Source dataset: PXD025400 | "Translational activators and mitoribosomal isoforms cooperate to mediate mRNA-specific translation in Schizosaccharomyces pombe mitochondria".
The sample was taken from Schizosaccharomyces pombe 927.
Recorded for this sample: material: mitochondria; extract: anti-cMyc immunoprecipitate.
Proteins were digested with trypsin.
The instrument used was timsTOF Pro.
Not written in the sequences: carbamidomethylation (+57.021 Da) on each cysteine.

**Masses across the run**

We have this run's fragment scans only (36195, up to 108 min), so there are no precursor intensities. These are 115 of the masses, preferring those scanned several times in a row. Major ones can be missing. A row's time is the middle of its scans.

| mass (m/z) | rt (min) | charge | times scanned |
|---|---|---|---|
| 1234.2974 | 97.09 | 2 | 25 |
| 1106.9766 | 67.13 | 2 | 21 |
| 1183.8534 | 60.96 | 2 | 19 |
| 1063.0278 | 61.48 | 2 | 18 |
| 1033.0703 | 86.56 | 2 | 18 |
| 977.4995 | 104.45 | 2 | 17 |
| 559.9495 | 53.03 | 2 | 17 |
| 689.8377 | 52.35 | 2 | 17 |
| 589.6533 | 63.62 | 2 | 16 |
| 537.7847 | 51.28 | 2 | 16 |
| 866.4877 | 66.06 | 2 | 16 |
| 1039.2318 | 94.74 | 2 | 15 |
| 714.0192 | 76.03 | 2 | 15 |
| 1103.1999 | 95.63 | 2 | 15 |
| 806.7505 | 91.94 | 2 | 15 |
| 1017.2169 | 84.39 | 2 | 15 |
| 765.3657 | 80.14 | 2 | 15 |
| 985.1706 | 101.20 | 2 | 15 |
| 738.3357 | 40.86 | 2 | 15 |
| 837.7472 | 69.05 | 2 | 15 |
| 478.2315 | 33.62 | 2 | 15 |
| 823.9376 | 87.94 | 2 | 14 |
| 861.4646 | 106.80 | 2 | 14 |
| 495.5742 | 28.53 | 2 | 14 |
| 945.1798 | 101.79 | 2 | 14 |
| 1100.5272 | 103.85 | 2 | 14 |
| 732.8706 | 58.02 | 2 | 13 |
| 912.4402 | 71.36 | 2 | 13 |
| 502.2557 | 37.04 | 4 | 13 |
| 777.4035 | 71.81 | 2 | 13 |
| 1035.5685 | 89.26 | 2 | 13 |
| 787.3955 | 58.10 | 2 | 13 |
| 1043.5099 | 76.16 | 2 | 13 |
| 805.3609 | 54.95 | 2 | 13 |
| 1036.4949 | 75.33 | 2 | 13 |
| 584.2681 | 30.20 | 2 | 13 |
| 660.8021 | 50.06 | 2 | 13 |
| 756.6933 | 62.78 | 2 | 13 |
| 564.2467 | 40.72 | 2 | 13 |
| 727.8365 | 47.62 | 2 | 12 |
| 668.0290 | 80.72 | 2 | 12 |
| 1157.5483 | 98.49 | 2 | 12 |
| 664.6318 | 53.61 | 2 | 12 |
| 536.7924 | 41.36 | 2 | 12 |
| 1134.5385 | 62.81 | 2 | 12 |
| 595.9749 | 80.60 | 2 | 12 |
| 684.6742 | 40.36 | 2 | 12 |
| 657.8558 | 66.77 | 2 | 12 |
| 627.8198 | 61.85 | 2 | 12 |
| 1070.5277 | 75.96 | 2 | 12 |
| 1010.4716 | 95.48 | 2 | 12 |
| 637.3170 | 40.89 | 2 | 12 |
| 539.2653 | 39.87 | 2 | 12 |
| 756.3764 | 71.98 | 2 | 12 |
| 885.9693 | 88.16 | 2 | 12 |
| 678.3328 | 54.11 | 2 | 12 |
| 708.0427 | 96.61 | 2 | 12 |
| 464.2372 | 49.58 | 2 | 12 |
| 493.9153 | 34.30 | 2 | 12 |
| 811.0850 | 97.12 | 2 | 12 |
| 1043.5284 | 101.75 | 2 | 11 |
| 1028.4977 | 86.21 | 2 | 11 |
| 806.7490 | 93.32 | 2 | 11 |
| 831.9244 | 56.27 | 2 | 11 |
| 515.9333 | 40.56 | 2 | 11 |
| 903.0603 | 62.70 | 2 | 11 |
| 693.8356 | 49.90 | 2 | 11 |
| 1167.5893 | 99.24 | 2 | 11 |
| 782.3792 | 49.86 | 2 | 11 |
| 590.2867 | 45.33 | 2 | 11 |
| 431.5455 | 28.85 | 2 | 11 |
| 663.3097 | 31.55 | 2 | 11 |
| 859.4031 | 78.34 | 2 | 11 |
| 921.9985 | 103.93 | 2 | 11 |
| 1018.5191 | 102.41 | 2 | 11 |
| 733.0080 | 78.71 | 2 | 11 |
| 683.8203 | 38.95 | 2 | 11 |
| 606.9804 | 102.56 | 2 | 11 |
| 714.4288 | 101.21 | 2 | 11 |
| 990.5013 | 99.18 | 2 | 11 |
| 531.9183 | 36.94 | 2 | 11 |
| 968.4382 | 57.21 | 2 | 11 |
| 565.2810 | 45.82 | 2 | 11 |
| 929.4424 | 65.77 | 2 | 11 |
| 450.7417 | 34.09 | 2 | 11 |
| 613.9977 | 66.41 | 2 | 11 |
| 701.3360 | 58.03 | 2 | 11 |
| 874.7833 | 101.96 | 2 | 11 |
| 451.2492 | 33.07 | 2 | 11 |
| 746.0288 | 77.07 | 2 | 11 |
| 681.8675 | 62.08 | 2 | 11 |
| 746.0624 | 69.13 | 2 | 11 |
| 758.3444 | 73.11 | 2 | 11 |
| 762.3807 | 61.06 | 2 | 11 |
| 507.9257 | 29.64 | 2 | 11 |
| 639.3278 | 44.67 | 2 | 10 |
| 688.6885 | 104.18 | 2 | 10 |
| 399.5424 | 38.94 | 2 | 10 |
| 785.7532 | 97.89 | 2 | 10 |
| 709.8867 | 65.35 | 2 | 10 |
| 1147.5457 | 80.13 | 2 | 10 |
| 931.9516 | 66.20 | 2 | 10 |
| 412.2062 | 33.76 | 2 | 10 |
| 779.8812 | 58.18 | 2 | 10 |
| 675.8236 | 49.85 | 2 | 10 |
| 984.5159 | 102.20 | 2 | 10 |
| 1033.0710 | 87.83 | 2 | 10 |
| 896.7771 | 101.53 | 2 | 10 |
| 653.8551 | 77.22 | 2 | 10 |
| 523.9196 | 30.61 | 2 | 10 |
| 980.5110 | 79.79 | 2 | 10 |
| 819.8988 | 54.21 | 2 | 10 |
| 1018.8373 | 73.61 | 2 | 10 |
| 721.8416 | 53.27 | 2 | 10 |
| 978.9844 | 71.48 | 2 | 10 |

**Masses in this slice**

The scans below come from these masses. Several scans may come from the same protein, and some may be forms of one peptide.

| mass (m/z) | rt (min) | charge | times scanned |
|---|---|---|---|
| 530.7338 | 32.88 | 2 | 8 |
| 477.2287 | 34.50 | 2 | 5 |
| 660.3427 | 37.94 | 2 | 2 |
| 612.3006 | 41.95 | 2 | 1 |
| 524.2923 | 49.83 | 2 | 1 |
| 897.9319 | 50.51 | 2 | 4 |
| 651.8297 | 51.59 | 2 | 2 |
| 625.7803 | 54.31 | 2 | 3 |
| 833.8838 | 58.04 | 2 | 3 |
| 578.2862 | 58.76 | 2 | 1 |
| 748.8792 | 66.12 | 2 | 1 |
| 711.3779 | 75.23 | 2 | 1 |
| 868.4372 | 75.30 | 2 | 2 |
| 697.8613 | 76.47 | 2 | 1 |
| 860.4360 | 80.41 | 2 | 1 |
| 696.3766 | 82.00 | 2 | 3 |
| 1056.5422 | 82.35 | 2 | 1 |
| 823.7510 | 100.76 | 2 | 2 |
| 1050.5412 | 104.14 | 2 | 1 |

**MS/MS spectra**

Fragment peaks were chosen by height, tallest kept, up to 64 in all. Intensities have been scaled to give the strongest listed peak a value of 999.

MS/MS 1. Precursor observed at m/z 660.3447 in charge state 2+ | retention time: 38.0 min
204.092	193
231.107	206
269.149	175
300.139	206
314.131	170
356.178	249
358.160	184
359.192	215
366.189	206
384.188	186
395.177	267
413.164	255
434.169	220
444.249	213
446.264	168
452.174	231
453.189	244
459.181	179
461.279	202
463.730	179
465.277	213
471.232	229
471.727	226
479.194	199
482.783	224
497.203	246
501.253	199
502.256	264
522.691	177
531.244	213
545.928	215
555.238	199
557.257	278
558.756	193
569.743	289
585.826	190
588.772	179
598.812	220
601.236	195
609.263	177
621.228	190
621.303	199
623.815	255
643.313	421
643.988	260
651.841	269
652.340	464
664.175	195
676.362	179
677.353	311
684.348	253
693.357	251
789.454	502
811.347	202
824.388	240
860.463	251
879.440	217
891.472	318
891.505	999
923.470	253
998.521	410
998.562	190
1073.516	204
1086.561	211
Top hit: QATETINTTVNK
Estimated confidence: 90%
Source protein: Reticulon-like protein 1 (rtn1, P53694)
Fragment annotation:
204.092	193	?
231.107	206	?
269.149	175	?
300.139	206	?
314.131	170	?
356.178	249	?
358.160	184	?
359.192	215	?
366.189	206	?
384.188	186	?
395.177	267	?
413.164	255	b(4)-NH3
434.169	220	?
444.249	213	y(4)-NH3
446.264	168	?
452.174	231	?
453.189	244	?
459.181	179	?
461.279	202	y(4)
463.730	179	?
465.277	213	?
471.232	229	?
471.727	226	?
479.194	199	?
482.783	224	?
497.203	246	?
501.253	199	?
502.256	264	?
522.691	177	?
531.244	213	b(5)
545.928	215	?
555.238	199	?
557.257	278	?
558.756	193	?
569.743	289	?
585.826	190	?
588.772	179	?
598.812	220	?
601.236	195	?
609.263	177	?
621.228	190	?
621.303	199	?
623.815	255	?
643.313	421	?
643.988	260	?
651.841	269	precursor-NH3^2
652.340	464	?
664.175	195	?
676.362	179	y(6)
677.353	311	?
684.348	253	?
693.357	251	?
789.454	502	y(7)
811.347	202	?
824.388	240	?
860.463	251	?
879.440	217	?
891.472	318	?
891.505	999	?
923.470	253	?
998.521	410	?
998.562	190	?
1073.516	204	?
1086.561	211	?

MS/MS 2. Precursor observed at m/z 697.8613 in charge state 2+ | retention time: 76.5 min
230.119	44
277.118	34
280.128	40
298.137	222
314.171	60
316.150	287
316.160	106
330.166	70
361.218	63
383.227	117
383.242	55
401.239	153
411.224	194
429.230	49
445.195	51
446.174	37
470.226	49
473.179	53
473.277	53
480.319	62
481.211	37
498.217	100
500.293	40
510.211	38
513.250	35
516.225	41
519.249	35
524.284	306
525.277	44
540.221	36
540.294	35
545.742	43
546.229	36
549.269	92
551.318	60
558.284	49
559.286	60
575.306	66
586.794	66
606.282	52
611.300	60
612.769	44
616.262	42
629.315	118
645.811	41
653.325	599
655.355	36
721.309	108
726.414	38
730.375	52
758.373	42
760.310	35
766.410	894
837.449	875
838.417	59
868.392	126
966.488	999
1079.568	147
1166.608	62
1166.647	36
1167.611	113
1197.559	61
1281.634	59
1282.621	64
Top hit: IDSIEALEYVSR
Estimated confidence: 99%
Source protein: Alcohol dehydrogenase (adh1, P00332)
Fragment annotation:
230.119	44	?
277.118	34	?
280.128	40	?
298.137	222	b(3)-H2O
314.171	60	internal IEA
316.150	287	b(3)
316.160	106	?
330.166	70	internal SIE
361.218	63	y(3)
383.227	117	?
383.242	55	?
401.239	153	a(4)
411.224	194	b(4)-H2O
429.230	49	b(4)
445.195	51	internal DSIE
446.174	37	?
470.226	49	?
473.179	53	?
473.277	53	?
480.319	62	?
481.211	37	?
498.217	100	?
500.293	40	?
510.211	38	?
513.250	35	?
516.225	41	?
519.249	35	?
524.284	306	y(4)
525.277	44	?
540.221	36	?
540.294	35	y(9)^2
545.742	43	?
546.229	36	?
549.269	92	?
551.318	60	?
558.284	49	b(5)
559.286	60	?
575.306	66	?
586.794	66	?
606.282	52	?
611.300	60	b(6)-H2O
612.769	44	?
616.262	42	?
629.315	118	b(6)
645.811	41	?
653.325	599	y(5)
655.355	36	?
721.309	108	?
726.414	38	?
730.375	52	?
758.373	42	?
760.310	35	?
766.410	894	y(6)
837.449	875	y(7)
838.417	59	?
868.392	126	?
966.488	999	y(8)
1079.568	147	y(9)
1166.608	62	y(10)
1166.647	36	?
1167.611	113	?
1197.559	61	?
1281.634	59	y(11)
1282.621	64	?

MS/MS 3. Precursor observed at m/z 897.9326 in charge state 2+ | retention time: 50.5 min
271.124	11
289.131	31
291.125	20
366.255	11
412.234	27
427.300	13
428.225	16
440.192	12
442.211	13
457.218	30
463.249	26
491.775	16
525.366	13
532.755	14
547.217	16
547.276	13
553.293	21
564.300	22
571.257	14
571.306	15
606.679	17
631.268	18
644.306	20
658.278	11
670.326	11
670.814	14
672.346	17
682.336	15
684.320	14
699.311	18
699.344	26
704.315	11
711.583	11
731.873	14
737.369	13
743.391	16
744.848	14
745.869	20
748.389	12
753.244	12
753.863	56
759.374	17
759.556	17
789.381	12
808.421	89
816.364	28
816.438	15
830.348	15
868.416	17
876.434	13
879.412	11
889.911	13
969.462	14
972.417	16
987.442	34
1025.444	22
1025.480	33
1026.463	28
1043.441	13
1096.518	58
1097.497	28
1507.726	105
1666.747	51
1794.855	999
Top hit: KCPALEAGCPFTNTTK
Estimated confidence: 99%
Source protein: Reticulon-like protein 1 (rtn1, P53694)
Fragment annotation:
271.124	11	b(2)-H2O
289.131	31	b(2)
291.125	20	?
366.255	11	?
412.234	27	?
427.300	13	?
428.225	16	?
440.192	12	b(4)-NH3
442.211	13	internal CPAL
457.218	30	b(4)
463.249	26	y(4)
491.775	16	?
525.366	13	?
532.755	14	?
547.217	16	?
547.276	13	y(5)-NH3
553.293	21	?
564.300	22	y(5)
571.257	14	?
571.306	15	?
606.679	17	?
631.268	18	?
644.306	20	?
658.278	11	?
670.326	11	?
670.814	14	?
672.346	17	?
682.336	15	b(6)-NH3
684.320	14	?
699.311	18	?
699.344	26	b(6)
704.315	11	?
711.583	11	?
731.873	14	?
737.369	13	?
743.391	16	?
744.848	14	y(14)-H2O^2
745.869	20	?
748.389	12	?
753.244	12	?
753.863	56	y(14)^2
759.374	17	?
759.556	17	?
789.381	12	?
808.421	89	y(7)
816.364	28	b(15)-NH3^2
816.438	15	?
830.348	15	?
868.416	17	?
876.434	13	?
879.412	11	?
889.911	13	?
969.462	14	?
972.417	16	?
987.442	34	b(9)
1025.444	22	?
1025.480	33	y(9)
1026.463	28	?
1043.441	13	?
1096.518	58	y(10)
1097.497	28	?
1507.726	105	?
1666.747	51	y(15)
1794.855	999	precursor

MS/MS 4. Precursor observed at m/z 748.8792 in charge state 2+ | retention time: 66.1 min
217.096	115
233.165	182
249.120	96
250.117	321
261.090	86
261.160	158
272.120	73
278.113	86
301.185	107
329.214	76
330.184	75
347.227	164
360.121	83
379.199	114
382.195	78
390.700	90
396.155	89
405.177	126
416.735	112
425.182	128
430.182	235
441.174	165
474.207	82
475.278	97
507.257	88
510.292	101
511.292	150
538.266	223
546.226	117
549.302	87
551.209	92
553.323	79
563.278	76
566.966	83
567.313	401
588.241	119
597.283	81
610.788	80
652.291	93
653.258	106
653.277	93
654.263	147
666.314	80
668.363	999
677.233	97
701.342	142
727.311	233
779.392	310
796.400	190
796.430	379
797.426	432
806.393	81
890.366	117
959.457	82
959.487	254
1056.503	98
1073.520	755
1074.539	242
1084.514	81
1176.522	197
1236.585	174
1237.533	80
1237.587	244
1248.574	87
Top hit: IFYNYQTGYLSK
Estimated confidence: 99%
Source protein: Intermediate cleaving peptidase 55 (icp55, Q10439)
Fragment annotation:
217.096	115	?
233.165	182	a(2)
249.120	96	?
250.117	321	internal YN-CO
261.090	86	?
261.160	158	b(2)
272.120	73	?
278.113	86	internal YN
301.185	107	?
329.214	76	y(3)-H2O
330.184	75	?
347.227	164	y(3)
360.121	83	?
379.199	114	?
382.195	78	?
390.700	90	?
396.155	89	?
405.177	126	?
416.735	112	?
425.182	128	internal FYN
430.182	235	?
441.174	165	internal YNY
474.207	82	?
475.278	97	?
507.257	88	?
510.292	101	y(4)
511.292	150	?
538.266	223	b(4)
546.226	117	?
549.302	87	y(5)-H2O
551.209	92	?
553.323	79	?
563.278	76	?
566.966	83	?
567.313	401	y(5)
588.241	119	internal FYNY
597.283	81	?
610.788	80	?
652.291	93	?
653.258	106	?
653.277	93	?
654.263	147	?
666.314	80	?
668.363	999	y(6)
677.233	97	?
701.342	142	b(5)
727.311	233	?
779.392	310	y(7)-NH3
796.400	190	?
796.430	379	y(7)
797.426	432	?
806.393	81	?
890.366	117	?
959.457	82	?
959.487	254	y(8)
1056.503	98	y(9)-NH3
1073.520	755	y(9)
1074.539	242	?
1084.514	81	?
1176.522	197	?
1236.585	174	y(10)
1237.533	80	?
1237.587	244	y(10) isotope
1248.574	87	?

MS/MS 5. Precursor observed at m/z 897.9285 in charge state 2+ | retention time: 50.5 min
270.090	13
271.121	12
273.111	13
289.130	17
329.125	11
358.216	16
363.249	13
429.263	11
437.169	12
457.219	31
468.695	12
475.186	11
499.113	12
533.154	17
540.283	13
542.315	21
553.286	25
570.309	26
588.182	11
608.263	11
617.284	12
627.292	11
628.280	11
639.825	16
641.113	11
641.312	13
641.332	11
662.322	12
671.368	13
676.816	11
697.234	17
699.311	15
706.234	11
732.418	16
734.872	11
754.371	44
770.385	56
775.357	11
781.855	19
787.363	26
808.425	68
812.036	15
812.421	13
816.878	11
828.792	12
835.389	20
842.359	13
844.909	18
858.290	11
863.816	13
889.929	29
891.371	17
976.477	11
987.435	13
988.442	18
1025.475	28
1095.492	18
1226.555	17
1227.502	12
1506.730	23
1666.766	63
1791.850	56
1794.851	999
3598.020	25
Same precursor as scan 3 and at about the same time. Recurring here: that scan's b(2), b(4), b(9), y(7), y(9) and y(15).
Top hit: KCPALEAGCPFTNTTK
Estimated confidence: 90%
Source protein: Reticulon-like protein 1 (rtn1, P53694)
Fragment annotation:
270.090	13	?
271.121	12	b(2)-H2O
273.111	13	?
289.130	17	b(2)
329.125	11	?
358.216	16	?
363.249	13	?
429.263	11	?
437.169	12	?
457.219	31	b(4)
468.695	12	?
475.186	11	?
499.113	12	?
533.154	17	?
540.283	13	?
542.315	21	a(5)
553.286	25	b(5)-NH3
570.309	26	b(5)
588.182	11	?
608.263	11	?
617.284	12	?
627.292	11	?
628.280	11	?
639.825	16	?
641.113	11	?
641.312	13	?
641.332	11	?
662.322	12	?
671.368	13	?
676.816	11	?
697.234	17	?
699.311	15	?
706.234	11	?
732.418	16	?
734.872	11	?
754.371	44	?
770.385	56	b(7)
775.357	11	?
781.855	19	?
787.363	26	?
808.425	68	y(7)
812.036	15	?
812.421	13	?
816.878	11	?
828.792	12	?
835.389	20	?
842.359	13	?
844.909	18	?
858.290	11	?
863.816	13	?
889.929	29	?
891.371	17	?
976.477	11	?
987.435	13	b(9)
988.442	18	?
1025.475	28	y(9)
1095.492	18	?
1226.555	17	?
1227.502	12	?
1506.730	23	y(14)
1666.766	63	y(15)
1791.850	56	?
1794.851	999	precursor
3598.020	25	?

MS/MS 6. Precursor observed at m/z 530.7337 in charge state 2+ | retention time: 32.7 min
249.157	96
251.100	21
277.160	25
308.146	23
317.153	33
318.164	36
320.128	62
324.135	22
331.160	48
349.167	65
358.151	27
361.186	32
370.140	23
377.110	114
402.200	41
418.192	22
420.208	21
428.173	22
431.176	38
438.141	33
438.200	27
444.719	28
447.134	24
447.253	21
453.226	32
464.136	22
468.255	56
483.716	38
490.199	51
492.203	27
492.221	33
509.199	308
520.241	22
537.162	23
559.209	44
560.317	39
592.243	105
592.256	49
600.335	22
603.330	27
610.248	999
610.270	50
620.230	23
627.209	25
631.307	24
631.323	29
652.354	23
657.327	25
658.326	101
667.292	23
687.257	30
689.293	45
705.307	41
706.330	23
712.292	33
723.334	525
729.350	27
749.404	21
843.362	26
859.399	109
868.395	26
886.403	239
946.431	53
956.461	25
Top hit: SSYITCDSK
Estimated confidence: 99%
Source protein: Reticulon-like protein 1 (rtn1, P53694)
Fragment annotation:
249.157	96	?
251.100	21	internal SY
277.160	25	?
308.146	23	?
317.153	33	?
318.164	36	?
320.128	62	b(3)-H2O
324.135	22	?
331.160	48	y(3)-H2O
349.167	65	y(3)
358.151	27	?
361.186	32	?
370.140	23	?
377.110	114	internal TCD
402.200	41	?
418.192	22	?
420.208	21	?
428.173	22	?
431.176	38	?
438.141	33	?
438.200	27	?
444.719	28	?
447.134	24	?
447.253	21	?
453.226	32	?
464.136	22	?
468.255	56	?
483.716	38	?
490.199	51	?
492.203	27	?
492.221	33	?
509.199	308	y(4)
520.241	22	?
537.162	23	?
559.209	44	?
560.317	39	?
592.243	105	y(5)-H2O
592.256	49	?
600.335	22	?
603.330	27	?
610.248	999	y(5)
610.270	50	?
620.230	23	?
627.209	25	?
631.307	24	?
631.323	29	?
652.354	23	?
657.327	25	?
658.326	101	?
667.292	23	?
687.257	30	?
689.293	45	?
705.307	41	?
706.330	23	?
712.292	33	b(6)
723.334	525	y(6)
729.350	27	?
749.404	21	?
843.362	26	?
859.399	109	?
868.395	26	y(7)-H2O
886.403	239	y(7)
946.431	53	?
956.461	25	?

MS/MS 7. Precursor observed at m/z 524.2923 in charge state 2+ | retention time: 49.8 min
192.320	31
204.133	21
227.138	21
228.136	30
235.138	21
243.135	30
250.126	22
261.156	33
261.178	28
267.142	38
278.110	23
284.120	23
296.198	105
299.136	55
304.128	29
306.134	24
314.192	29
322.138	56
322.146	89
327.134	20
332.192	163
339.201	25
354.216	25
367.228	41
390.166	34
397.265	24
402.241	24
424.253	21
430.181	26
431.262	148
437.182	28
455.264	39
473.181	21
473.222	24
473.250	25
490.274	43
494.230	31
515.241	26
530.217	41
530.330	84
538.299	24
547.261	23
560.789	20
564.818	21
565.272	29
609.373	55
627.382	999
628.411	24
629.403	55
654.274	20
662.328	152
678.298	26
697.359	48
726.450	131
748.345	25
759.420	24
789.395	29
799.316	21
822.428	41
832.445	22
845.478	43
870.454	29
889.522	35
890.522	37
Top hit: SAYVPVVAGGK
Estimated confidence: 99%
Source protein: Intermediate cleaving peptidase 55 (icp55, Q10439)
Fragment annotation:
192.320	31	?
204.133	21	y(2)
227.138	21	?
228.136	30	internal VAG
235.138	21	?
243.135	30	?
250.126	22	?
261.156	33	y(3)
261.178	28	?
267.142	38	?
278.110	23	?
284.120	23	?
296.198	105	internal VPV
299.136	55	?
304.128	29	b(3)-H2O
306.134	24	?
314.192	29	y(7)^2
322.138	56	b(3)
322.146	89	?
327.134	20	?
332.192	163	y(4)
339.201	25	?
354.216	25	?
367.228	41	?
390.166	34	?
397.265	24	?
402.241	24	?
424.253	21	internal PVVAG
430.181	26	?
431.262	148	y(5)
437.182	28	?
455.264	39	?
473.181	21	?
473.222	24	?
473.250	25	?
490.274	43	?
494.230	31	?
515.241	26	?
530.217	41	?
530.330	84	y(6)
538.299	24	?
547.261	23	?
560.789	20	?
564.818	21	?
565.272	29	?
609.373	55	?
627.382	999	y(7)
628.411	24	?
629.403	55	?
654.274	20	?
662.328	152	?
678.298	26	?
697.359	48	?
726.450	131	y(8)
748.345	25	?
759.420	24	?
789.395	29	?
799.316	21	?
822.428	41	?
832.445	22	?
845.478	43	?
870.454	29	?
889.522	35	y(9)
890.522	37	y(9) isotope

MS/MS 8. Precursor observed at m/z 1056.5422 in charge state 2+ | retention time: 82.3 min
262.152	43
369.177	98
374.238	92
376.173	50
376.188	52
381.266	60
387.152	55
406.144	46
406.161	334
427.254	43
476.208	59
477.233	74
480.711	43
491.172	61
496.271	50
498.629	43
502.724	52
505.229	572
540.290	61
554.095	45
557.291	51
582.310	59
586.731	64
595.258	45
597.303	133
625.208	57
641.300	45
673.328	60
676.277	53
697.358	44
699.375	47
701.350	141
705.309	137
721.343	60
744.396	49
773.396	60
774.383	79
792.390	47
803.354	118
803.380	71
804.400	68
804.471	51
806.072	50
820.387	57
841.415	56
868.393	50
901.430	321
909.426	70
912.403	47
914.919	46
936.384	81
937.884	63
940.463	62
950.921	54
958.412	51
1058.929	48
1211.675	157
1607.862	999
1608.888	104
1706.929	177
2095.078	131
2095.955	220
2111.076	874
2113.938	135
Top hit: FEEVPVAEPGQDEVLVNIK
Estimated confidence: 90%
Source protein: Alcohol dehydrogenase (adh1, P00332)
Fragment annotation:
262.152	43	?
369.177	98	?
374.238	92	y(3)
376.173	50	?
376.188	52	?
381.266	60	?
387.152	55	?
406.144	46	?
406.161	334	b(3)
427.254	43	?
476.208	59	?
477.233	74	a(4)
480.711	43	?
491.172	61	?
496.271	50	?
498.629	43	?
502.724	52	?
505.229	572	b(4)
540.290	61	?
554.095	45	?
557.291	51	?
582.310	59	?
586.731	64	?
595.258	45	?
597.303	133	?
625.208	57	?
641.300	45	?
673.328	60	?
676.277	53	?
697.358	44	?
699.375	47	?
701.350	141	b(6)
705.309	137	?
721.343	60	?
744.396	49	?
773.396	60	?
774.383	79	?
792.390	47	?
803.354	118	?
803.380	71	?
804.400	68	?
804.471	51	?
806.072	50	?
820.387	57	?
841.415	56	?
868.393	50	?
901.430	321	b(8)
909.426	70	?
912.403	47	?
914.919	46	?
936.384	81	?
937.884	63	?
940.463	62	?
950.921	54	?
958.412	51	?
1058.929	48	?
1211.675	157	?
1607.862	999	y(15)
1608.888	104	?
1706.929	177	y(16)
2095.078	131	?
2095.955	220	?
2111.076	874	?
2113.938	135	?

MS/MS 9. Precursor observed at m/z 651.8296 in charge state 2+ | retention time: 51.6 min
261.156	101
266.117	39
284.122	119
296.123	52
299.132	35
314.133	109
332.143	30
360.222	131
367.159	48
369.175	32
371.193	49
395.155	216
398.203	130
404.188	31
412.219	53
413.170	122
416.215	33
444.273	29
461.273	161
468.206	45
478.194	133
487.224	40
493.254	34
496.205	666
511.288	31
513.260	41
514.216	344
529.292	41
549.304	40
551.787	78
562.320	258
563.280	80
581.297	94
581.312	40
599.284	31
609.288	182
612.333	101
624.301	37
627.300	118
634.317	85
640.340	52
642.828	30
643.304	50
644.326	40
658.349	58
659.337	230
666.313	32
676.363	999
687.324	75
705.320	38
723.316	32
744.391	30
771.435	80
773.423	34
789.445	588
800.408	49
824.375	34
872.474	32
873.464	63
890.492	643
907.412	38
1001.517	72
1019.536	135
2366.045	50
Relative to scan 1, the neutral mass is about 17.03 Da lighter. Shared peaks include that scan's y(4), y(6) and y(7). Shifted by that mass: that scan's b(5) to 514.22.
Top hit: (pyro)-QATETINTTVNK
Estimated confidence: 99%
Source protein: Reticulon-like protein 1 (rtn1, P53694)
Fragment annotation:
261.156	101	y(2)
266.117	39	b(3)-H2O
284.122	119	b(3)
296.123	52	?
299.132	35	?
314.133	109	internal TET-H2O
332.143	30	internal TET
360.222	131	y(3)
367.159	48	?
369.175	32	?
371.193	49	?
395.155	216	b(4)-H2O
398.203	130	?
404.188	31	?
412.219	53	?
413.170	122	b(4)
416.215	33	internal NTTV
444.273	29	?
461.273	161	y(4)
468.206	45	?
478.194	133	?
487.224	40	?
493.254	34	?
496.205	666	b(5)-H2O
511.288	31	?
513.260	41	?
514.216	344	b(5)
529.292	41	?
549.304	40	?
551.787	78	y(10)-H2O^2
562.320	258	y(5)
563.280	80	?
581.297	94	?
581.312	40	?
599.284	31	?
609.288	182	b(6)-H2O
612.333	101	?
624.301	37	?
627.300	118	b(6)
634.317	85	?
640.340	52	?
642.828	30	precursor-H2O^2
643.304	50	?
644.326	40	?
658.349	58	y(6)-H2O
659.337	230	y(6)-NH3
666.313	32	?
676.363	999	y(6)
687.324	75	?
705.320	38	?
723.316	32	?
744.391	30	?
771.435	80	y(7)-H2O
773.423	34	?
789.445	588	y(7)
800.408	49	?
824.375	34	b(8)-H2O
872.474	32	y(8)-H2O
873.464	63	y(8)-NH3
890.492	643	y(8)
907.412	38	?
1001.517	72	y(9)-H2O
1019.536	135	y(9)
2366.045	50	?

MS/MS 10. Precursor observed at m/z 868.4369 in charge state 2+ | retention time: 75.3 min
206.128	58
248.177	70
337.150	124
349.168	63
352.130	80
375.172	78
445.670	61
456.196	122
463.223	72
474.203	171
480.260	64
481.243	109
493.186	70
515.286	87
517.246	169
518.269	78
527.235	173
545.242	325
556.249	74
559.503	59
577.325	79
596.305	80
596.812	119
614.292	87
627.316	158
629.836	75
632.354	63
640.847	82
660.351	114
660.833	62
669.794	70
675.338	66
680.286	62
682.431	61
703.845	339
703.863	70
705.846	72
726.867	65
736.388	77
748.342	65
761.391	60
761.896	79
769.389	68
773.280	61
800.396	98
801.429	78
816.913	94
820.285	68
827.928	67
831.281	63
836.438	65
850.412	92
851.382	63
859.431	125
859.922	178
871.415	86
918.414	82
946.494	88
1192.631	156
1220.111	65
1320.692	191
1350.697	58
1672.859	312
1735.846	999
Top hit: M(ox)PAASAPEFIQDTLTK
Estimated confidence: 90%
Source protein: Intermediate cleaving peptidase 55 (icp55, Q10439)
Fragment annotation:
206.128	58	?
248.177	70	?
337.150	124	?
349.168	63	?
352.130	80	?
375.172	78	?
445.670	61	?
456.196	122	b(5)-H2O
463.223	72	?
474.203	171	b(5)
480.260	64	?
481.243	109	b(6)-CH4SO
493.186	70	?
515.286	87	?
517.246	169	a(6)
518.269	78	?
527.235	173	b(6)-H2O
545.242	325	b(6)
556.249	74	?
559.503	59	?
577.325	79	y(5)
596.305	80	y(10)^2
596.812	119	?
614.292	87	?
627.316	158	?
629.836	75	?
632.354	63	?
640.847	82	?
660.351	114	?
660.833	62	?
669.794	70	?
675.338	66	y(12)^2
680.286	62	?
682.431	61	?
703.845	339	?
703.863	70	?
705.846	72	?
726.867	65	?
736.388	77	?
748.342	65	?
761.391	60	?
761.896	79	?
769.389	68	?
773.280	61	?
800.396	98	?
801.429	78	y(7)-NH3
816.913	94	?
820.285	68	?
827.928	67	?
831.281	63	?
836.438	65	precursor-CH4SO^2
850.412	92	?
851.382	63	?
859.431	125	precursor-H2O^2
859.922	178	precursor-NH3^2
871.415	86	?
918.414	82	b(9)
946.494	88	?
1192.631	156	?
1220.111	65	?
1320.692	191	?
1350.697	58	?
1672.859	312	?
1735.846	999	?

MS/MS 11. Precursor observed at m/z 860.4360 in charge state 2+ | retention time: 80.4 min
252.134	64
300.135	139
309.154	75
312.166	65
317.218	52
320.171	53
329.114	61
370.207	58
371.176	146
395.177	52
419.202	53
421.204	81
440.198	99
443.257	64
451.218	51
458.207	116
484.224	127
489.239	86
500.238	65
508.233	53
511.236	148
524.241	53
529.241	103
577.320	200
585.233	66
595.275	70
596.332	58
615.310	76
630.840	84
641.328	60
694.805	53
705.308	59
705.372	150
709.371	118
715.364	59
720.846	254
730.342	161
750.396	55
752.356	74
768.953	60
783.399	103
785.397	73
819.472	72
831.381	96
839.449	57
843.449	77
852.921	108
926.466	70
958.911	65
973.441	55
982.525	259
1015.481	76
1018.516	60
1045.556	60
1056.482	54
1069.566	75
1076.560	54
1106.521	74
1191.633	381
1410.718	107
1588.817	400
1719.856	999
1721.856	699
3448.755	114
Against scan 10, the neutral mass is about 16.00 Da lighter. The peaks in common include that scan's y(5). Shifted by that mass: scan 10's b(5) to 458.21, b(6) to 529.24.
Top hit: MPAASAPEFIQDTLTK
Estimated confidence: 90%
Source protein: Intermediate cleaving peptidase 55 (icp55, Q10439)
Fragment annotation:
252.134	64	?
300.135	139	b(3)
309.154	75	?
312.166	65	?
317.218	52	?
320.171	53	?
329.114	61	?
370.207	58	?
371.176	146	b(4)
395.177	52	?
419.202	53	?
421.204	81	?
440.198	99	b(5)-H2O
443.257	64	?
451.218	51	?
458.207	116	b(5)
484.224	127	?
489.239	86	?
500.238	65	?
508.233	53	?
511.236	148	b(6)-H2O
524.241	53	?
529.241	103	b(6)
577.320	200	y(5)
585.233	66	?
595.275	70	?
596.332	58	?
615.310	76	internal PEFIQ
630.840	84	?
641.328	60	?
694.805	53	?
705.308	59	?
705.372	150	y(6)
709.371	118	?
715.364	59	?
720.846	254	?
730.342	161	internal PEFIQD
750.396	55	?
752.356	74	?
768.953	60	?
783.399	103	?
785.397	73	?
819.472	72	?
831.381	96	?
839.449	57	?
843.449	77	?
852.921	108	?
926.466	70	?
958.911	65	?
973.441	55	?
982.525	259	?
1015.481	76	b(10)
1018.516	60	?
1045.556	60	?
1056.482	54	?
1069.566	75	?
1076.560	54	y(9)-H2O
1106.521	74	?
1191.633	381	y(10)
1410.718	107	?
1588.817	400	y(15)
1719.856	999	precursor
1721.856	699	?
3448.755	114	?

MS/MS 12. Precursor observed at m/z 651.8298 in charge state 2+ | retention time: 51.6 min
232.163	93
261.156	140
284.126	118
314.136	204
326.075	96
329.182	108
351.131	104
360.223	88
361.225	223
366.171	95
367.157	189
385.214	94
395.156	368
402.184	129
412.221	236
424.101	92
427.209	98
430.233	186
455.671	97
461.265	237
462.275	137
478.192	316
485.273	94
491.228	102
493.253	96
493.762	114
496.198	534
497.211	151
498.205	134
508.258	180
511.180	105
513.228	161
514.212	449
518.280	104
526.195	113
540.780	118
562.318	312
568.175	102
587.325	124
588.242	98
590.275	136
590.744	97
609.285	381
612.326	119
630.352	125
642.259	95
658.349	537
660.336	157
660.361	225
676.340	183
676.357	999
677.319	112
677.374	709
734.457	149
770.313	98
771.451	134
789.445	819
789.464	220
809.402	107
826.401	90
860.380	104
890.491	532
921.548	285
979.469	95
The same precursor as scan 9 and at about the same time. The peaks in common include scan 9's b(5), y(2), y(3), y(4), y(5), y(6), y(7) and y(8).
Top hit: (pyro)-QATETINTTVNK
Estimated confidence: 99%
Source protein: Reticulon-like protein 1 (rtn1, P53694)
Fragment annotation:
232.163	93	?
261.156	140	y(2)
284.126	118	b(3)
314.136	204	?
326.075	96	?
329.182	108	internal TIN
351.131	104	?
360.223	88	y(3)
361.225	223	?
366.171	95	?
367.157	189	?
385.214	94	?
395.156	368	b(4)-H2O
402.184	129	?
412.221	236	?
424.101	92	?
427.209	98	?
430.233	186	?
455.671	97	?
461.265	237	y(4)
462.275	137	?
478.192	316	?
485.273	94	?
491.228	102	?
493.253	96	?
493.762	114	?
496.198	534	b(5)-H2O
497.211	151	?
498.205	134	?
508.258	180	?
511.180	105	?
513.228	161	?
514.212	449	b(5)
518.280	104	?
526.195	113	?
540.780	118	?
562.318	312	y(5)
568.175	102	?
587.325	124	?
588.242	98	?
590.275	136	?
590.744	97	?
609.285	381	b(6)-H2O
612.326	119	?
630.352	125	?
642.259	95	?
658.349	537	y(6)-H2O
660.336	157	?
660.361	225	?
676.340	183	?
676.357	999	y(6)
677.319	112	?
677.374	709	?
734.457	149	?
770.313	98	?
771.451	134	?
789.445	819	y(7)
789.464	220	?
809.402	107	?
826.401	90	?
860.380	104	?
890.491	532	y(8)
921.548	285	?
979.469	95	?

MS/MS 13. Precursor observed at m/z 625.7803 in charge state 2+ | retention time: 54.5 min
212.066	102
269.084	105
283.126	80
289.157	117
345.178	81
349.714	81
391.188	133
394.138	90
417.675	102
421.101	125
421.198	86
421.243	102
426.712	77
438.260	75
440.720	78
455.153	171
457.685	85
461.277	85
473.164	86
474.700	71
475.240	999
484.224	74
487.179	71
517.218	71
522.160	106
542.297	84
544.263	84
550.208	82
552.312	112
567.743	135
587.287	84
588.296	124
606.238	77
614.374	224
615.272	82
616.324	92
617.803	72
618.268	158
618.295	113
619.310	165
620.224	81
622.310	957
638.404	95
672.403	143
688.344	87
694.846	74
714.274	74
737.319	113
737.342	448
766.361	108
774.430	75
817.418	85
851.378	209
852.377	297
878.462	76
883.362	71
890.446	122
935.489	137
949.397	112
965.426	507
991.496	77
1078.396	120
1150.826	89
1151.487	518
Top hit: VGENNDFWNR
Estimated confidence: 99%
Source protein: Uncharacterized protein C4B3.03c (SPCC4B3.03c, Q9USJ3)
Fragment annotation:
212.066	102	?
269.084	105	?
283.126	80	?
289.157	117	y(2)
345.178	81	?
349.714	81	?
391.188	133	?
394.138	90	?
417.675	102	y(6)-NH3^2
421.101	125	?
421.198	86	?
421.243	102	?
426.712	77	?
438.260	75	?
440.720	78	?
455.153	171	?
457.685	85	?
461.277	85	?
473.164	86	internal ENND
474.700	71	y(7)-NH3^2
475.240	999	y(3)
484.224	74	?
487.179	71	?
517.218	71	?
522.160	106	?
542.297	84	?
544.263	84	?
550.208	82	?
552.312	112	?
567.743	135	y(9)-NH3^2
587.287	84	?
588.296	124	?
606.238	77	?
614.374	224	?
615.272	82	?
616.324	92	?
617.803	72	?
618.268	158	?
618.295	113	?
619.310	165	?
620.224	81	?
622.310	957	y(4)
638.404	95	?
672.403	143	?
688.344	87	?
694.846	74	?
714.274	74	?
737.319	113	?
737.342	448	y(5)
766.361	108	?
774.430	75	?
817.418	85	?
851.378	209	y(6)
852.377	297	?
878.462	76	?
883.362	71	?
890.446	122	?
935.489	137	?
949.397	112	?
965.426	507	y(7)
991.496	77	?
1078.396	120	?
1150.826	89	?
1151.487	518	y(9)

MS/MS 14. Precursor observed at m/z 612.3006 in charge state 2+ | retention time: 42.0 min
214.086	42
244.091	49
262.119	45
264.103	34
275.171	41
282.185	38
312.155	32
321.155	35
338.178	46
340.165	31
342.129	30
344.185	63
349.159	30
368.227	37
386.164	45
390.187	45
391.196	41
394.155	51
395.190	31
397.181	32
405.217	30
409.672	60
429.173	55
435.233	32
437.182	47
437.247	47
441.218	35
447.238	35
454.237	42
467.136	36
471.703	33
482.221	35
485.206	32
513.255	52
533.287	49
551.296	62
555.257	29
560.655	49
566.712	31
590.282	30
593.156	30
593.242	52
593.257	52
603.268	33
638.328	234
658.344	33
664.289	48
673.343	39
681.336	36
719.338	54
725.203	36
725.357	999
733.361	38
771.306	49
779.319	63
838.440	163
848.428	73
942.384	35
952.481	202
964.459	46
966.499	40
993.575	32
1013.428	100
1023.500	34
Top hit: EAANISSNVYR
Estimated confidence: 99%
Source protein: Intermediate cleaving peptidase 55 (icp55, Q10439)
Fragment annotation:
214.086	42	?
244.091	49	?
262.119	45	?
264.103	34	?
275.171	41	?
282.185	38	?
312.155	32	?
321.155	35	y(2)-NH3
338.178	46	y(2)
340.165	31	?
342.129	30	?
344.185	63	?
349.159	30	?
368.227	37	?
386.164	45	b(4)
390.187	45	?
391.196	41	?
394.155	51	?
395.190	31	?
397.181	32	?
405.217	30	?
409.672	60	?
429.173	55	?
435.233	32	?
437.182	47	?
437.247	47	y(3)
441.218	35	?
447.238	35	?
454.237	42	?
467.136	36	?
471.703	33	?
482.221	35	b(5)-NH3
485.206	32	?
513.255	52	?
533.287	49	?
551.296	62	y(4)
555.257	29	?
560.655	49	?
566.712	31	?
590.282	30	?
593.156	30	?
593.242	52	?
593.257	52	?
603.268	33	?
638.328	234	y(5)
658.344	33	?
664.289	48	?
673.343	39	?
681.336	36	?
719.338	54	?
725.203	36	?
725.357	999	y(6)
733.361	38	?
771.306	49	?
779.319	63	?
838.440	163	y(7)
848.428	73	?
942.384	35	?
952.481	202	y(8)
964.459	46	?
966.499	40	?
993.575	32	?
1013.428	100	?
1023.500	34	?

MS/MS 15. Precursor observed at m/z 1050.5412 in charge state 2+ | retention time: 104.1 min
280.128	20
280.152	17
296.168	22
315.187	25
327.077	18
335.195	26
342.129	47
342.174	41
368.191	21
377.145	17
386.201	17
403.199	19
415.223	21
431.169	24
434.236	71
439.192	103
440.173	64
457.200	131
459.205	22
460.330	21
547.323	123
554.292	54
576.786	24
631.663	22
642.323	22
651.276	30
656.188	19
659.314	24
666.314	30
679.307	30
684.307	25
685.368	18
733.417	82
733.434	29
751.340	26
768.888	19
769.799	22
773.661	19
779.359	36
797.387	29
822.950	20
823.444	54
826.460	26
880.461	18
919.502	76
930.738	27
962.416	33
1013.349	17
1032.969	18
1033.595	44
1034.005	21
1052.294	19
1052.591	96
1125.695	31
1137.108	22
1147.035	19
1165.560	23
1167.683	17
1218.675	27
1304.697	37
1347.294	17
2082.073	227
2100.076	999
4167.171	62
Top hit: QNVDPEISNALWSVLTWK
Estimated confidence: 90%
Source protein: Reticulon-like protein 1 (rtn1, P53694)
Fragment annotation:
280.128	20	?
280.152	17	?
296.168	22	?
315.187	25	?
327.077	18	?
335.195	26	?
342.129	47	internal DPE
342.174	41	b(3)
368.191	21	?
377.145	17	?
386.201	17	internal ISNA
403.199	19	?
415.223	21	?
431.169	24	?
434.236	71	y(3)
439.192	103	b(4)-H2O
440.173	64	b(4)-NH3
457.200	131	b(4)
459.205	22	?
460.330	21	?
547.323	123	y(4)
554.292	54	?
576.786	24	?
631.663	22	?
642.323	22	?
651.276	30	?
656.188	19	?
659.314	24	?
666.314	30	?
679.307	30	?
684.307	25	?
685.368	18	?
733.417	82	y(6)
733.434	29	?
751.340	26	?
768.888	19	?
769.799	22	?
773.661	19	?
779.359	36	b(7)-NH3
797.387	29	?
822.950	20	?
823.444	54	?
826.460	26	?
880.461	18	?
919.502	76	y(7)
930.738	27	?
962.416	33	?
1013.349	17	?
1032.969	18	?
1033.595	44	?
1034.005	21	?
1052.294	19	?
1052.591	96	?
1125.695	31	?
1137.108	22	?
1147.035	19	?
1165.560	23	?
1167.683	17	?
1218.675	27	?
1304.697	37	y(11)
1347.294	17	?
2082.073	227	?
2100.076	999	?
4167.171	62	?

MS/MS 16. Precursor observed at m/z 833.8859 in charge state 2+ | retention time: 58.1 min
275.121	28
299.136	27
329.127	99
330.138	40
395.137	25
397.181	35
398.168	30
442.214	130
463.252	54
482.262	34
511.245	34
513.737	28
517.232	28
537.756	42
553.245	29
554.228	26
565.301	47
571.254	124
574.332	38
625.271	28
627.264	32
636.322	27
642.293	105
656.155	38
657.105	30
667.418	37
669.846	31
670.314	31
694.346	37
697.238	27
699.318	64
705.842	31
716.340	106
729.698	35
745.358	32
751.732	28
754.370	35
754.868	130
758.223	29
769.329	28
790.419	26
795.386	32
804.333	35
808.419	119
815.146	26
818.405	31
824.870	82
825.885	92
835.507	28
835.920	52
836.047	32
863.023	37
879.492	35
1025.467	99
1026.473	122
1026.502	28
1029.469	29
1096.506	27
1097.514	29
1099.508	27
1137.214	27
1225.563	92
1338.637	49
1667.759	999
Compared with scan 5, the neutral mass is about 128.09 Da lighter. The peaks in common include scan 5's y(7) and y(9). Moved by the same mass: that scan's b(4) to 329.13 (b(3) here), b(5) to 442.21 (b(4) here), b(7) to 642.29 (b(6) here).
Top hit: CPALEAGCPFTNTTK
Estimated confidence: 99%
Source protein: Reticulon-like protein 1 (rtn1, P53694)
Fragment annotation:
275.121	28	?
299.136	27	?
329.127	99	b(3)
330.138	40	?
395.137	25	?
397.181	35	?
398.168	30	?
442.214	130	b(4)
463.252	54	y(4)
482.262	34	internal PALEA
511.245	34	?
513.737	28	?
517.232	28	?
537.756	42	?
553.245	29	b(5)-H2O
554.228	26	?
565.301	47	?
571.254	124	b(5)
574.332	38	?
625.271	28	?
627.264	32	?
636.322	27	?
642.293	105	b(6)
656.155	38	?
657.105	30	?
667.418	37	?
669.846	31	?
670.314	31	?
694.346	37	y(6)-NH3
697.238	27	?
699.318	64	b(7)
705.842	31	?
716.340	106	?
729.698	35	?
745.358	32	y(14)-NH3^2
751.732	28	?
754.370	35	?
754.868	130	?
758.223	29	?
769.329	28	?
790.419	26	y(7)-H2O
795.386	32	?
804.333	35	?
808.419	119	y(7)
815.146	26	?
818.405	31	?
824.870	82	precursor-H2O^2
825.885	92	?
835.507	28	?
835.920	52	?
836.047	32	?
863.023	37	?
879.492	35	?
1025.467	99	y(9)
1026.473	122	y(9) isotope
1026.502	28	?
1029.469	29	?
1096.506	27	y(10)
1097.514	29	y(10) isotope
1099.508	27	?
1137.214	27	?
1225.563	92	y(11)
1338.637	49	y(12)
1667.759	999	?

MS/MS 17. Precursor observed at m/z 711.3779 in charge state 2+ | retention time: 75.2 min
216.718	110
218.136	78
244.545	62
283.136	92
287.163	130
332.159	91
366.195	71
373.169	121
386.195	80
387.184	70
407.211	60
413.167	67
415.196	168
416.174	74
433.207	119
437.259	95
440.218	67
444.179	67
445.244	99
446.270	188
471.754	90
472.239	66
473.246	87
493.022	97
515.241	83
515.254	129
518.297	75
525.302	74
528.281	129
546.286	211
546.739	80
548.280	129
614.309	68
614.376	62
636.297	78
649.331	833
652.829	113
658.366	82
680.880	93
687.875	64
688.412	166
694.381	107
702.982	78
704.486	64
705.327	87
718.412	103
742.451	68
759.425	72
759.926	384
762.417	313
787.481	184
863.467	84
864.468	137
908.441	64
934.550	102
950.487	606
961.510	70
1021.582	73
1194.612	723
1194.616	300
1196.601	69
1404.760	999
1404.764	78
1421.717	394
Top hit: VQPFSTLPDVYR
Estimated confidence: 99%
Source protein: Alcohol dehydrogenase (adh1, P00332)
Fragment annotation:
216.718	110	?
218.136	78	?
244.545	62	?
283.136	92	?
287.163	130	?
332.159	91	internal PFS
366.195	71	?
373.169	121	?
386.195	80	?
387.184	70	?
407.211	60	?
413.167	67	?
415.196	168	?
416.174	74	?
433.207	119	internal PFST
437.259	95	y(3)
440.218	67	?
444.179	67	?
445.244	99	?
446.270	188	?
471.754	90	?
472.239	66	?
473.246	87	?
493.022	97	?
515.241	83	?
515.254	129	?
518.297	75	?
525.302	74	?
528.281	129	?
546.286	211	?
546.739	80	?
548.280	129	?
614.309	68	?
614.376	62	?
636.297	78	?
649.331	833	y(5)
652.829	113	y(11)-H2O^2
658.366	82	?
680.880	93	?
687.875	64	?
688.412	166	?
694.381	107	?
702.982	78	?
704.486	64	?
705.327	87	?
718.412	103	?
742.451	68	?
759.425	72	?
759.926	384	?
762.417	313	y(6)
787.481	184	?
863.467	84	y(7)
864.468	137	?
908.441	64	?
934.550	102	?
950.487	606	y(8)
961.510	70	?
1021.582	73	?
1194.612	723	?
1194.616	300	y(10)
1196.601	69	?
1404.760	999	?
1404.764	78	?
1421.717	394	?

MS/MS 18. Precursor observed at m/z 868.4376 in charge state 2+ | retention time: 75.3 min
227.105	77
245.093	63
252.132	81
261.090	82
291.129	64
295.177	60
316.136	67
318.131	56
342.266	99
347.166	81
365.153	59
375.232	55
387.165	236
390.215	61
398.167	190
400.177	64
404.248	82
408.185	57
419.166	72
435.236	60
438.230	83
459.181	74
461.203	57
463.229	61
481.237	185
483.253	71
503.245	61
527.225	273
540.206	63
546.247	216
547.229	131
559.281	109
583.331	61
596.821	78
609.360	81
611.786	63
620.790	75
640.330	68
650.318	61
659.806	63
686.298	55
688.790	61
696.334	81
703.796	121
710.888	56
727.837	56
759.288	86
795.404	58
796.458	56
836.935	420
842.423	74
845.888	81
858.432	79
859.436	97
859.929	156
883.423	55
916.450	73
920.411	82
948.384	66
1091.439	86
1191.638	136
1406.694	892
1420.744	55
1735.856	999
Top hit: M(ox)PAASAPEFIQDTLTK
Estimated confidence: 90%
Source protein: Intermediate cleaving peptidase 55 (icp55, Q10439)
Fragment annotation:
227.105	77	?
245.093	63	b(2)
252.132	81	?
261.090	82	?
291.129	64	?
295.177	60	?
316.136	67	b(3)
318.131	56	?
342.266	99	?
347.166	81	?
365.153	59	?
375.232	55	?
387.165	236	?
390.215	61	?
398.167	190	?
400.177	64	?
404.248	82	?
408.185	57	?
419.166	72	?
435.236	60	?
438.230	83	?
459.181	74	?
461.203	57	?
463.229	61	?
481.237	185	?
483.253	71	?
503.245	61	?
527.225	273	b(6)-H2O
540.206	63	?
546.247	216	?
547.229	131	?
559.281	109	?
583.331	61	?
596.821	78	?
609.360	81	?
611.786	63	?
620.790	75	?
640.330	68	?
650.318	61	?
659.806	63	?
686.298	55	?
688.790	61	?
696.334	81	?
703.796	121	?
710.888	56	?
727.837	56	?
759.288	86	?
795.404	58	?
796.458	56	?
836.935	420	?
842.423	74	?
845.888	81	?
858.432	79	?
859.436	97	precursor-H2O^2
859.929	156	precursor-NH3^2
883.423	55	?
916.450	73	?
920.411	82	?
948.384	66	?
1091.439	86	?
1191.638	136	y(10)
1406.694	892	?
1420.744	55	y(13)
1735.856	999	?

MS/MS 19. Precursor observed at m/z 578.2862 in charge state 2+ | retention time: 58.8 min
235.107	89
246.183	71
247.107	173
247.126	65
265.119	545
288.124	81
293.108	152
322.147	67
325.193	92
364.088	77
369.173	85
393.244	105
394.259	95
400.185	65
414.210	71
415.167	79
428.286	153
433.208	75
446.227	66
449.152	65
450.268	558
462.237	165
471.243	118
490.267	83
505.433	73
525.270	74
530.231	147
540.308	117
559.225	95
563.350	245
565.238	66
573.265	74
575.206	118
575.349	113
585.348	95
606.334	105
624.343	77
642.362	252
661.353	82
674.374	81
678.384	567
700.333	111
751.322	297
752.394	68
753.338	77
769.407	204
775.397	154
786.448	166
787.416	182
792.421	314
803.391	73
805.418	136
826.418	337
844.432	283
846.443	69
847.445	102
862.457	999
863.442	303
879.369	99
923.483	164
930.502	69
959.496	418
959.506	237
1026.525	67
Top hit: EYANDIGFVK
Estimated confidence: 99%
Source protein: Small ribosomal subunit protein uS14 (rps29, O74329)
Fragment annotation:
235.107	89	?
246.183	71	y(2)
247.107	173	?
247.126	65	?
265.119	545	a(2)
288.124	81	?
293.108	152	b(2)
322.147	67	?
325.193	92	?
364.088	77	?
369.173	85	?
393.244	105	y(3)
394.259	95	?
400.185	65	?
414.210	71	?
415.167	79	?
428.286	153	?
433.208	75	internal DIGF
446.227	66	?
449.152	65	?
450.268	558	y(4)
462.237	165	?
471.243	118	?
490.267	83	?
505.433	73	?
525.270	74	?
530.231	147	?
540.308	117	?
559.225	95	?
563.350	245	y(5)
565.238	66	?
573.265	74	?
575.206	118	b(5)-H2O
575.349	113	?
585.348	95	?
606.334	105	?
624.343	77	?
642.362	252	?
661.353	82	y(6)-NH3
674.374	81	?
678.384	567	y(6)
700.333	111	?
751.322	297	?
752.394	68	?
753.338	77	?
769.407	204	?
775.397	154	y(7)-NH3
786.448	166	?
787.416	182	?
792.421	314	y(7)
803.391	73	?
805.418	136	?
826.418	337	?
844.432	283	?
846.443	69	y(8)-NH3
847.445	102	?
862.457	999	?
863.442	303	y(8)
879.369	99	?
923.483	164	?
930.502	69	?
959.496	418	?
959.506	237	?
1026.525	67	y(9)

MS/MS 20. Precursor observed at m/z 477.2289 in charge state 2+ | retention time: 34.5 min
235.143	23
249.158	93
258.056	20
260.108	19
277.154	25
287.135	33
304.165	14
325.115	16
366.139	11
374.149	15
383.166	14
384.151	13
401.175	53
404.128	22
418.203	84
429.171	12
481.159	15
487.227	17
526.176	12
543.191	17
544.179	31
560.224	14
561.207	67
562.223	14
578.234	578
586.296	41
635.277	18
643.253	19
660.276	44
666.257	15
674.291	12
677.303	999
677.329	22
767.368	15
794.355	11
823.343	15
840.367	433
Top hit: LYVCNER
Estimated confidence: 99%
Source protein: Reticulon-like protein 1 (rtn1, P53694)
Fragment annotation:
235.143	23	?
249.158	93	a(2)
258.056	20	?
260.108	19	internal VC
277.154	25	b(2)
287.135	33	y(2)-NH3
304.165	14	y(2)
325.115	16	?
366.139	11	?
374.149	15	internal VCN
383.166	14	?
384.151	13	?
401.175	53	y(3)-NH3
404.128	22	?
418.203	84	y(3)
429.171	12	?
481.159	15	?
487.227	17	?
526.176	12	?
543.191	17	?
544.179	31	?
560.224	14	y(4)-H2O
561.207	67	y(4)-NH3
562.223	14	?
578.234	578	y(4)
586.296	41	?
635.277	18	?
643.253	19	?
660.276	44	y(5)-NH3
666.257	15	?
674.291	12	?
677.303	999	y(5)
677.329	22	?
767.368	15	?
794.355	11	?
823.343	15	y(6)-NH3
840.367	433	y(6)

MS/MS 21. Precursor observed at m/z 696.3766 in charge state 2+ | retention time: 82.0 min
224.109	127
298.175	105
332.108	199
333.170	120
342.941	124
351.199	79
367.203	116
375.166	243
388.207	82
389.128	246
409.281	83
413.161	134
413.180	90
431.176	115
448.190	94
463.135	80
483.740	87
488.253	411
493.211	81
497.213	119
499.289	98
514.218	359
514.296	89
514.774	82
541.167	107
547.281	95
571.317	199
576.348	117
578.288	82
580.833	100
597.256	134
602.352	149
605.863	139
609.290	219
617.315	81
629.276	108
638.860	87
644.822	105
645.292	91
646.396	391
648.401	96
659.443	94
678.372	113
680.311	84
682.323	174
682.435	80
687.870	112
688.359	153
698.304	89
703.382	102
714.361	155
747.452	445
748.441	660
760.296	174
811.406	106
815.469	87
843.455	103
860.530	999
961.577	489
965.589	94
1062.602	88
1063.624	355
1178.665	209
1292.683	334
Top hit: VDDTTITCLLIK
Estimated confidence: 99%
Source protein: 5-azacytidine resistance protein azr1 (azr1, Q09189)
Fragment annotation:
224.109	127	?
298.175	105	?
332.108	199	internal DDT
333.170	120	?
342.941	124	?
351.199	79	?
367.203	116	?
375.166	243	?
388.207	82	?
389.128	246	?
409.281	83	?
413.161	134	b(4)-H2O
413.180	90	?
431.176	115	b(4)
448.190	94	?
463.135	80	?
483.740	87	?
488.253	411	internal ITCL
493.211	81	?
497.213	119	?
499.289	98	?
514.218	359	b(5)-H2O
514.296	89	?
514.774	82	?
541.167	107	?
547.281	95	?
571.317	199	?
576.348	117	?
578.288	82	?
580.833	100	?
597.256	134	?
602.352	149	?
605.863	139	?
609.290	219	?
617.315	81	?
629.276	108	?
638.860	87	?
644.822	105	?
645.292	91	?
646.396	391	y(5)
648.401	96	?
659.443	94	?
678.372	113	?
680.311	84	?
682.323	174	?
682.435	80	?
687.870	112	precursor-NH3^2
688.359	153	?
698.304	89	?
703.382	102	?
714.361	155	?
747.452	445	y(6)
748.441	660	?
760.296	174	?
811.406	106	?
815.469	87	?
843.455	103	?
860.530	999	y(7)
961.577	489	y(8)
965.589	94	?
1062.602	88	?
1063.624	355	?
1178.665	209	?
1292.683	334	y(11)

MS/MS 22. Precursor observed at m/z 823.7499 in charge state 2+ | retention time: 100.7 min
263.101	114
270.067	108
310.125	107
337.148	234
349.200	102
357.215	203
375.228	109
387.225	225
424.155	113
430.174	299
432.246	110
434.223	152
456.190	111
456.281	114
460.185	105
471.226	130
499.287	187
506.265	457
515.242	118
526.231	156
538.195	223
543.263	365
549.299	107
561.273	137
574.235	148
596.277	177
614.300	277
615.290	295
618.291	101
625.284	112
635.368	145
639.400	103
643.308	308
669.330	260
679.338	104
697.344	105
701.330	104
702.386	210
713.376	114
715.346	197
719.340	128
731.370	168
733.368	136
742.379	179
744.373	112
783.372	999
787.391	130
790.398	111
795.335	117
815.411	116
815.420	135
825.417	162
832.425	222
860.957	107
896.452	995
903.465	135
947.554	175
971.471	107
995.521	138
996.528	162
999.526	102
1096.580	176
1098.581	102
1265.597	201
Top hit: unassigned

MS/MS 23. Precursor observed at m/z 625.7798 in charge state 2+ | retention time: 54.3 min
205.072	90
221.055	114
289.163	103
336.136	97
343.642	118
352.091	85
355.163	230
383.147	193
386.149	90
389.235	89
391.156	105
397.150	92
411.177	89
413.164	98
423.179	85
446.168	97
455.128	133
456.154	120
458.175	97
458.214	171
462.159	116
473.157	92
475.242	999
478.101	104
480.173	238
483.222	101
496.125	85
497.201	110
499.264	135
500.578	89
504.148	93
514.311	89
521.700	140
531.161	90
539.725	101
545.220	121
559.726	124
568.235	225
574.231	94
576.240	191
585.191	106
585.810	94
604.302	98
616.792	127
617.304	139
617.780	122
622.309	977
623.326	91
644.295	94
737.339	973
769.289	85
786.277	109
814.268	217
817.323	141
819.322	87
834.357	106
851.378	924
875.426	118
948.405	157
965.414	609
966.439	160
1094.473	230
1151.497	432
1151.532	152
The same precursor as scan 13 and at about the same time. Recurring here: scan 13's y(2), y(3), y(4), y(5), y(6), y(7) and y(9).
Top hit: VGENNDFWNR
Estimated confidence: 99%
Source protein: Uncharacterized protein C4B3.03c (SPCC4B3.03c, Q9USJ3)
Fragment annotation:
205.072	90	?
221.055	114	?
289.163	103	y(2)
336.136	97	?
343.642	118	?
352.091	85	?
355.163	230	?
383.147	193	?
386.149	90	?
389.235	89	?
391.156	105	?
397.150	92	?
411.177	89	?
413.164	98	?
423.179	85	?
446.168	97	?
455.128	133	?
456.154	120	?
458.175	97	?
458.214	171	y(3)-NH3
462.159	116	?
473.157	92	?
475.242	999	y(3)
478.101	104	?
480.173	238	?
483.222	101	y(7)^2
496.125	85	?
497.201	110	b(5)-NH3
499.264	135	?
500.578	89	?
504.148	93	?
514.311	89	?
521.700	140	?
531.161	90	?
539.725	101	?
545.220	121	?
559.726	124	?
568.235	225	?
574.231	94	?
576.240	191	y(9)^2
585.191	106	?
585.810	94	?
604.302	98	y(4)-H2O
616.792	127	?
617.304	139	?
617.780	122	?
622.309	977	y(4)
623.326	91	?
644.295	94	?
737.339	973	y(5)
769.289	85	?
786.277	109	?
814.268	217	?
817.323	141	?
819.322	87	?
834.357	106	y(6)-NH3
851.378	924	y(6)
875.426	118	?
948.405	157	y(7)-NH3
965.414	609	y(7)
966.439	160	?
1094.473	230	y(8)
1151.497	432	y(9)
1151.532	152	?

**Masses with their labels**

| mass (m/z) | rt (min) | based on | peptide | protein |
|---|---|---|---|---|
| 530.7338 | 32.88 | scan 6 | SSYITCDSK | rtn1 |
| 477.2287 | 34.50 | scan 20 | LYVCNER | rtn1 |
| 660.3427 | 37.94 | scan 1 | QATETINTTVNK | rtn1 |
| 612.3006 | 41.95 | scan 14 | EAANISSNVYR | icp55 |
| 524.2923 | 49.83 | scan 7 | SAYVPVVAGGK | icp55 |
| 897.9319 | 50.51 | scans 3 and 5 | KCPALEAGCPFTNTTK | rtn1 |
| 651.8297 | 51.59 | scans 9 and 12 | (pyro)-QATETINTTVNK | rtn1 |
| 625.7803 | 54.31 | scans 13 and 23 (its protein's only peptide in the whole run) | VGENNDFWNR | SPCC4B3.03c (rests on one peptide) |
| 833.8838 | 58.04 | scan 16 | CPALEAGCPFTNTTK | rtn1 |
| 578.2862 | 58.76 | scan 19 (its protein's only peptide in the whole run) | EYANDIGFVK | rps29 (rests on one peptide) |
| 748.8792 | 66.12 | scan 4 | IFYNYQTGYLSK | icp55 |
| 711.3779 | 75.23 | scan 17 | VQPFSTLPDVYR | adh1 |
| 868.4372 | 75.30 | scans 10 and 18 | M(ox)PAASAPEFIQDTLTK | icp55 |
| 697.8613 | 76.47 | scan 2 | IDSIEALEYVSR | adh1 |
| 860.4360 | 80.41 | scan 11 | MPAASAPEFIQDTLTK | icp55 |
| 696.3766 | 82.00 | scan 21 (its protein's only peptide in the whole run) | VDDTTITCLLIK | azr1 (rests on one peptide) |
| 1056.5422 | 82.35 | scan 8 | FEEVPVAEPGQDEVLVNIK | adh1 |
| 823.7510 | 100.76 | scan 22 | no label | - |
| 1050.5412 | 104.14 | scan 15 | QNVDPEISNALWSVLTWK | rtn1 |

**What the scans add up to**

- Scans 1, 3, 5, 6, 9, 12, 15, 16 and 20: 6 peptides of Reticulon-like protein 1 (rtn1, P53694). These scans cover residues 101-134, 196-204, 272-278 and 297-308 of its 308 residues.
- Scans 2, 8 and 17: 3 peptides of Alcohol dehydrogenase (adh1, P00332). These scans cover residues 23-41, 302-313 and 322-333 of its 350 residues.
- Scans 4, 7, 10, 11, 14 and 18: 4 peptides of Intermediate cleaving peptidase 55 (icp55, Q10439). These scans cover residues 187-214, 245-255 and 284-294 of its 486 residues.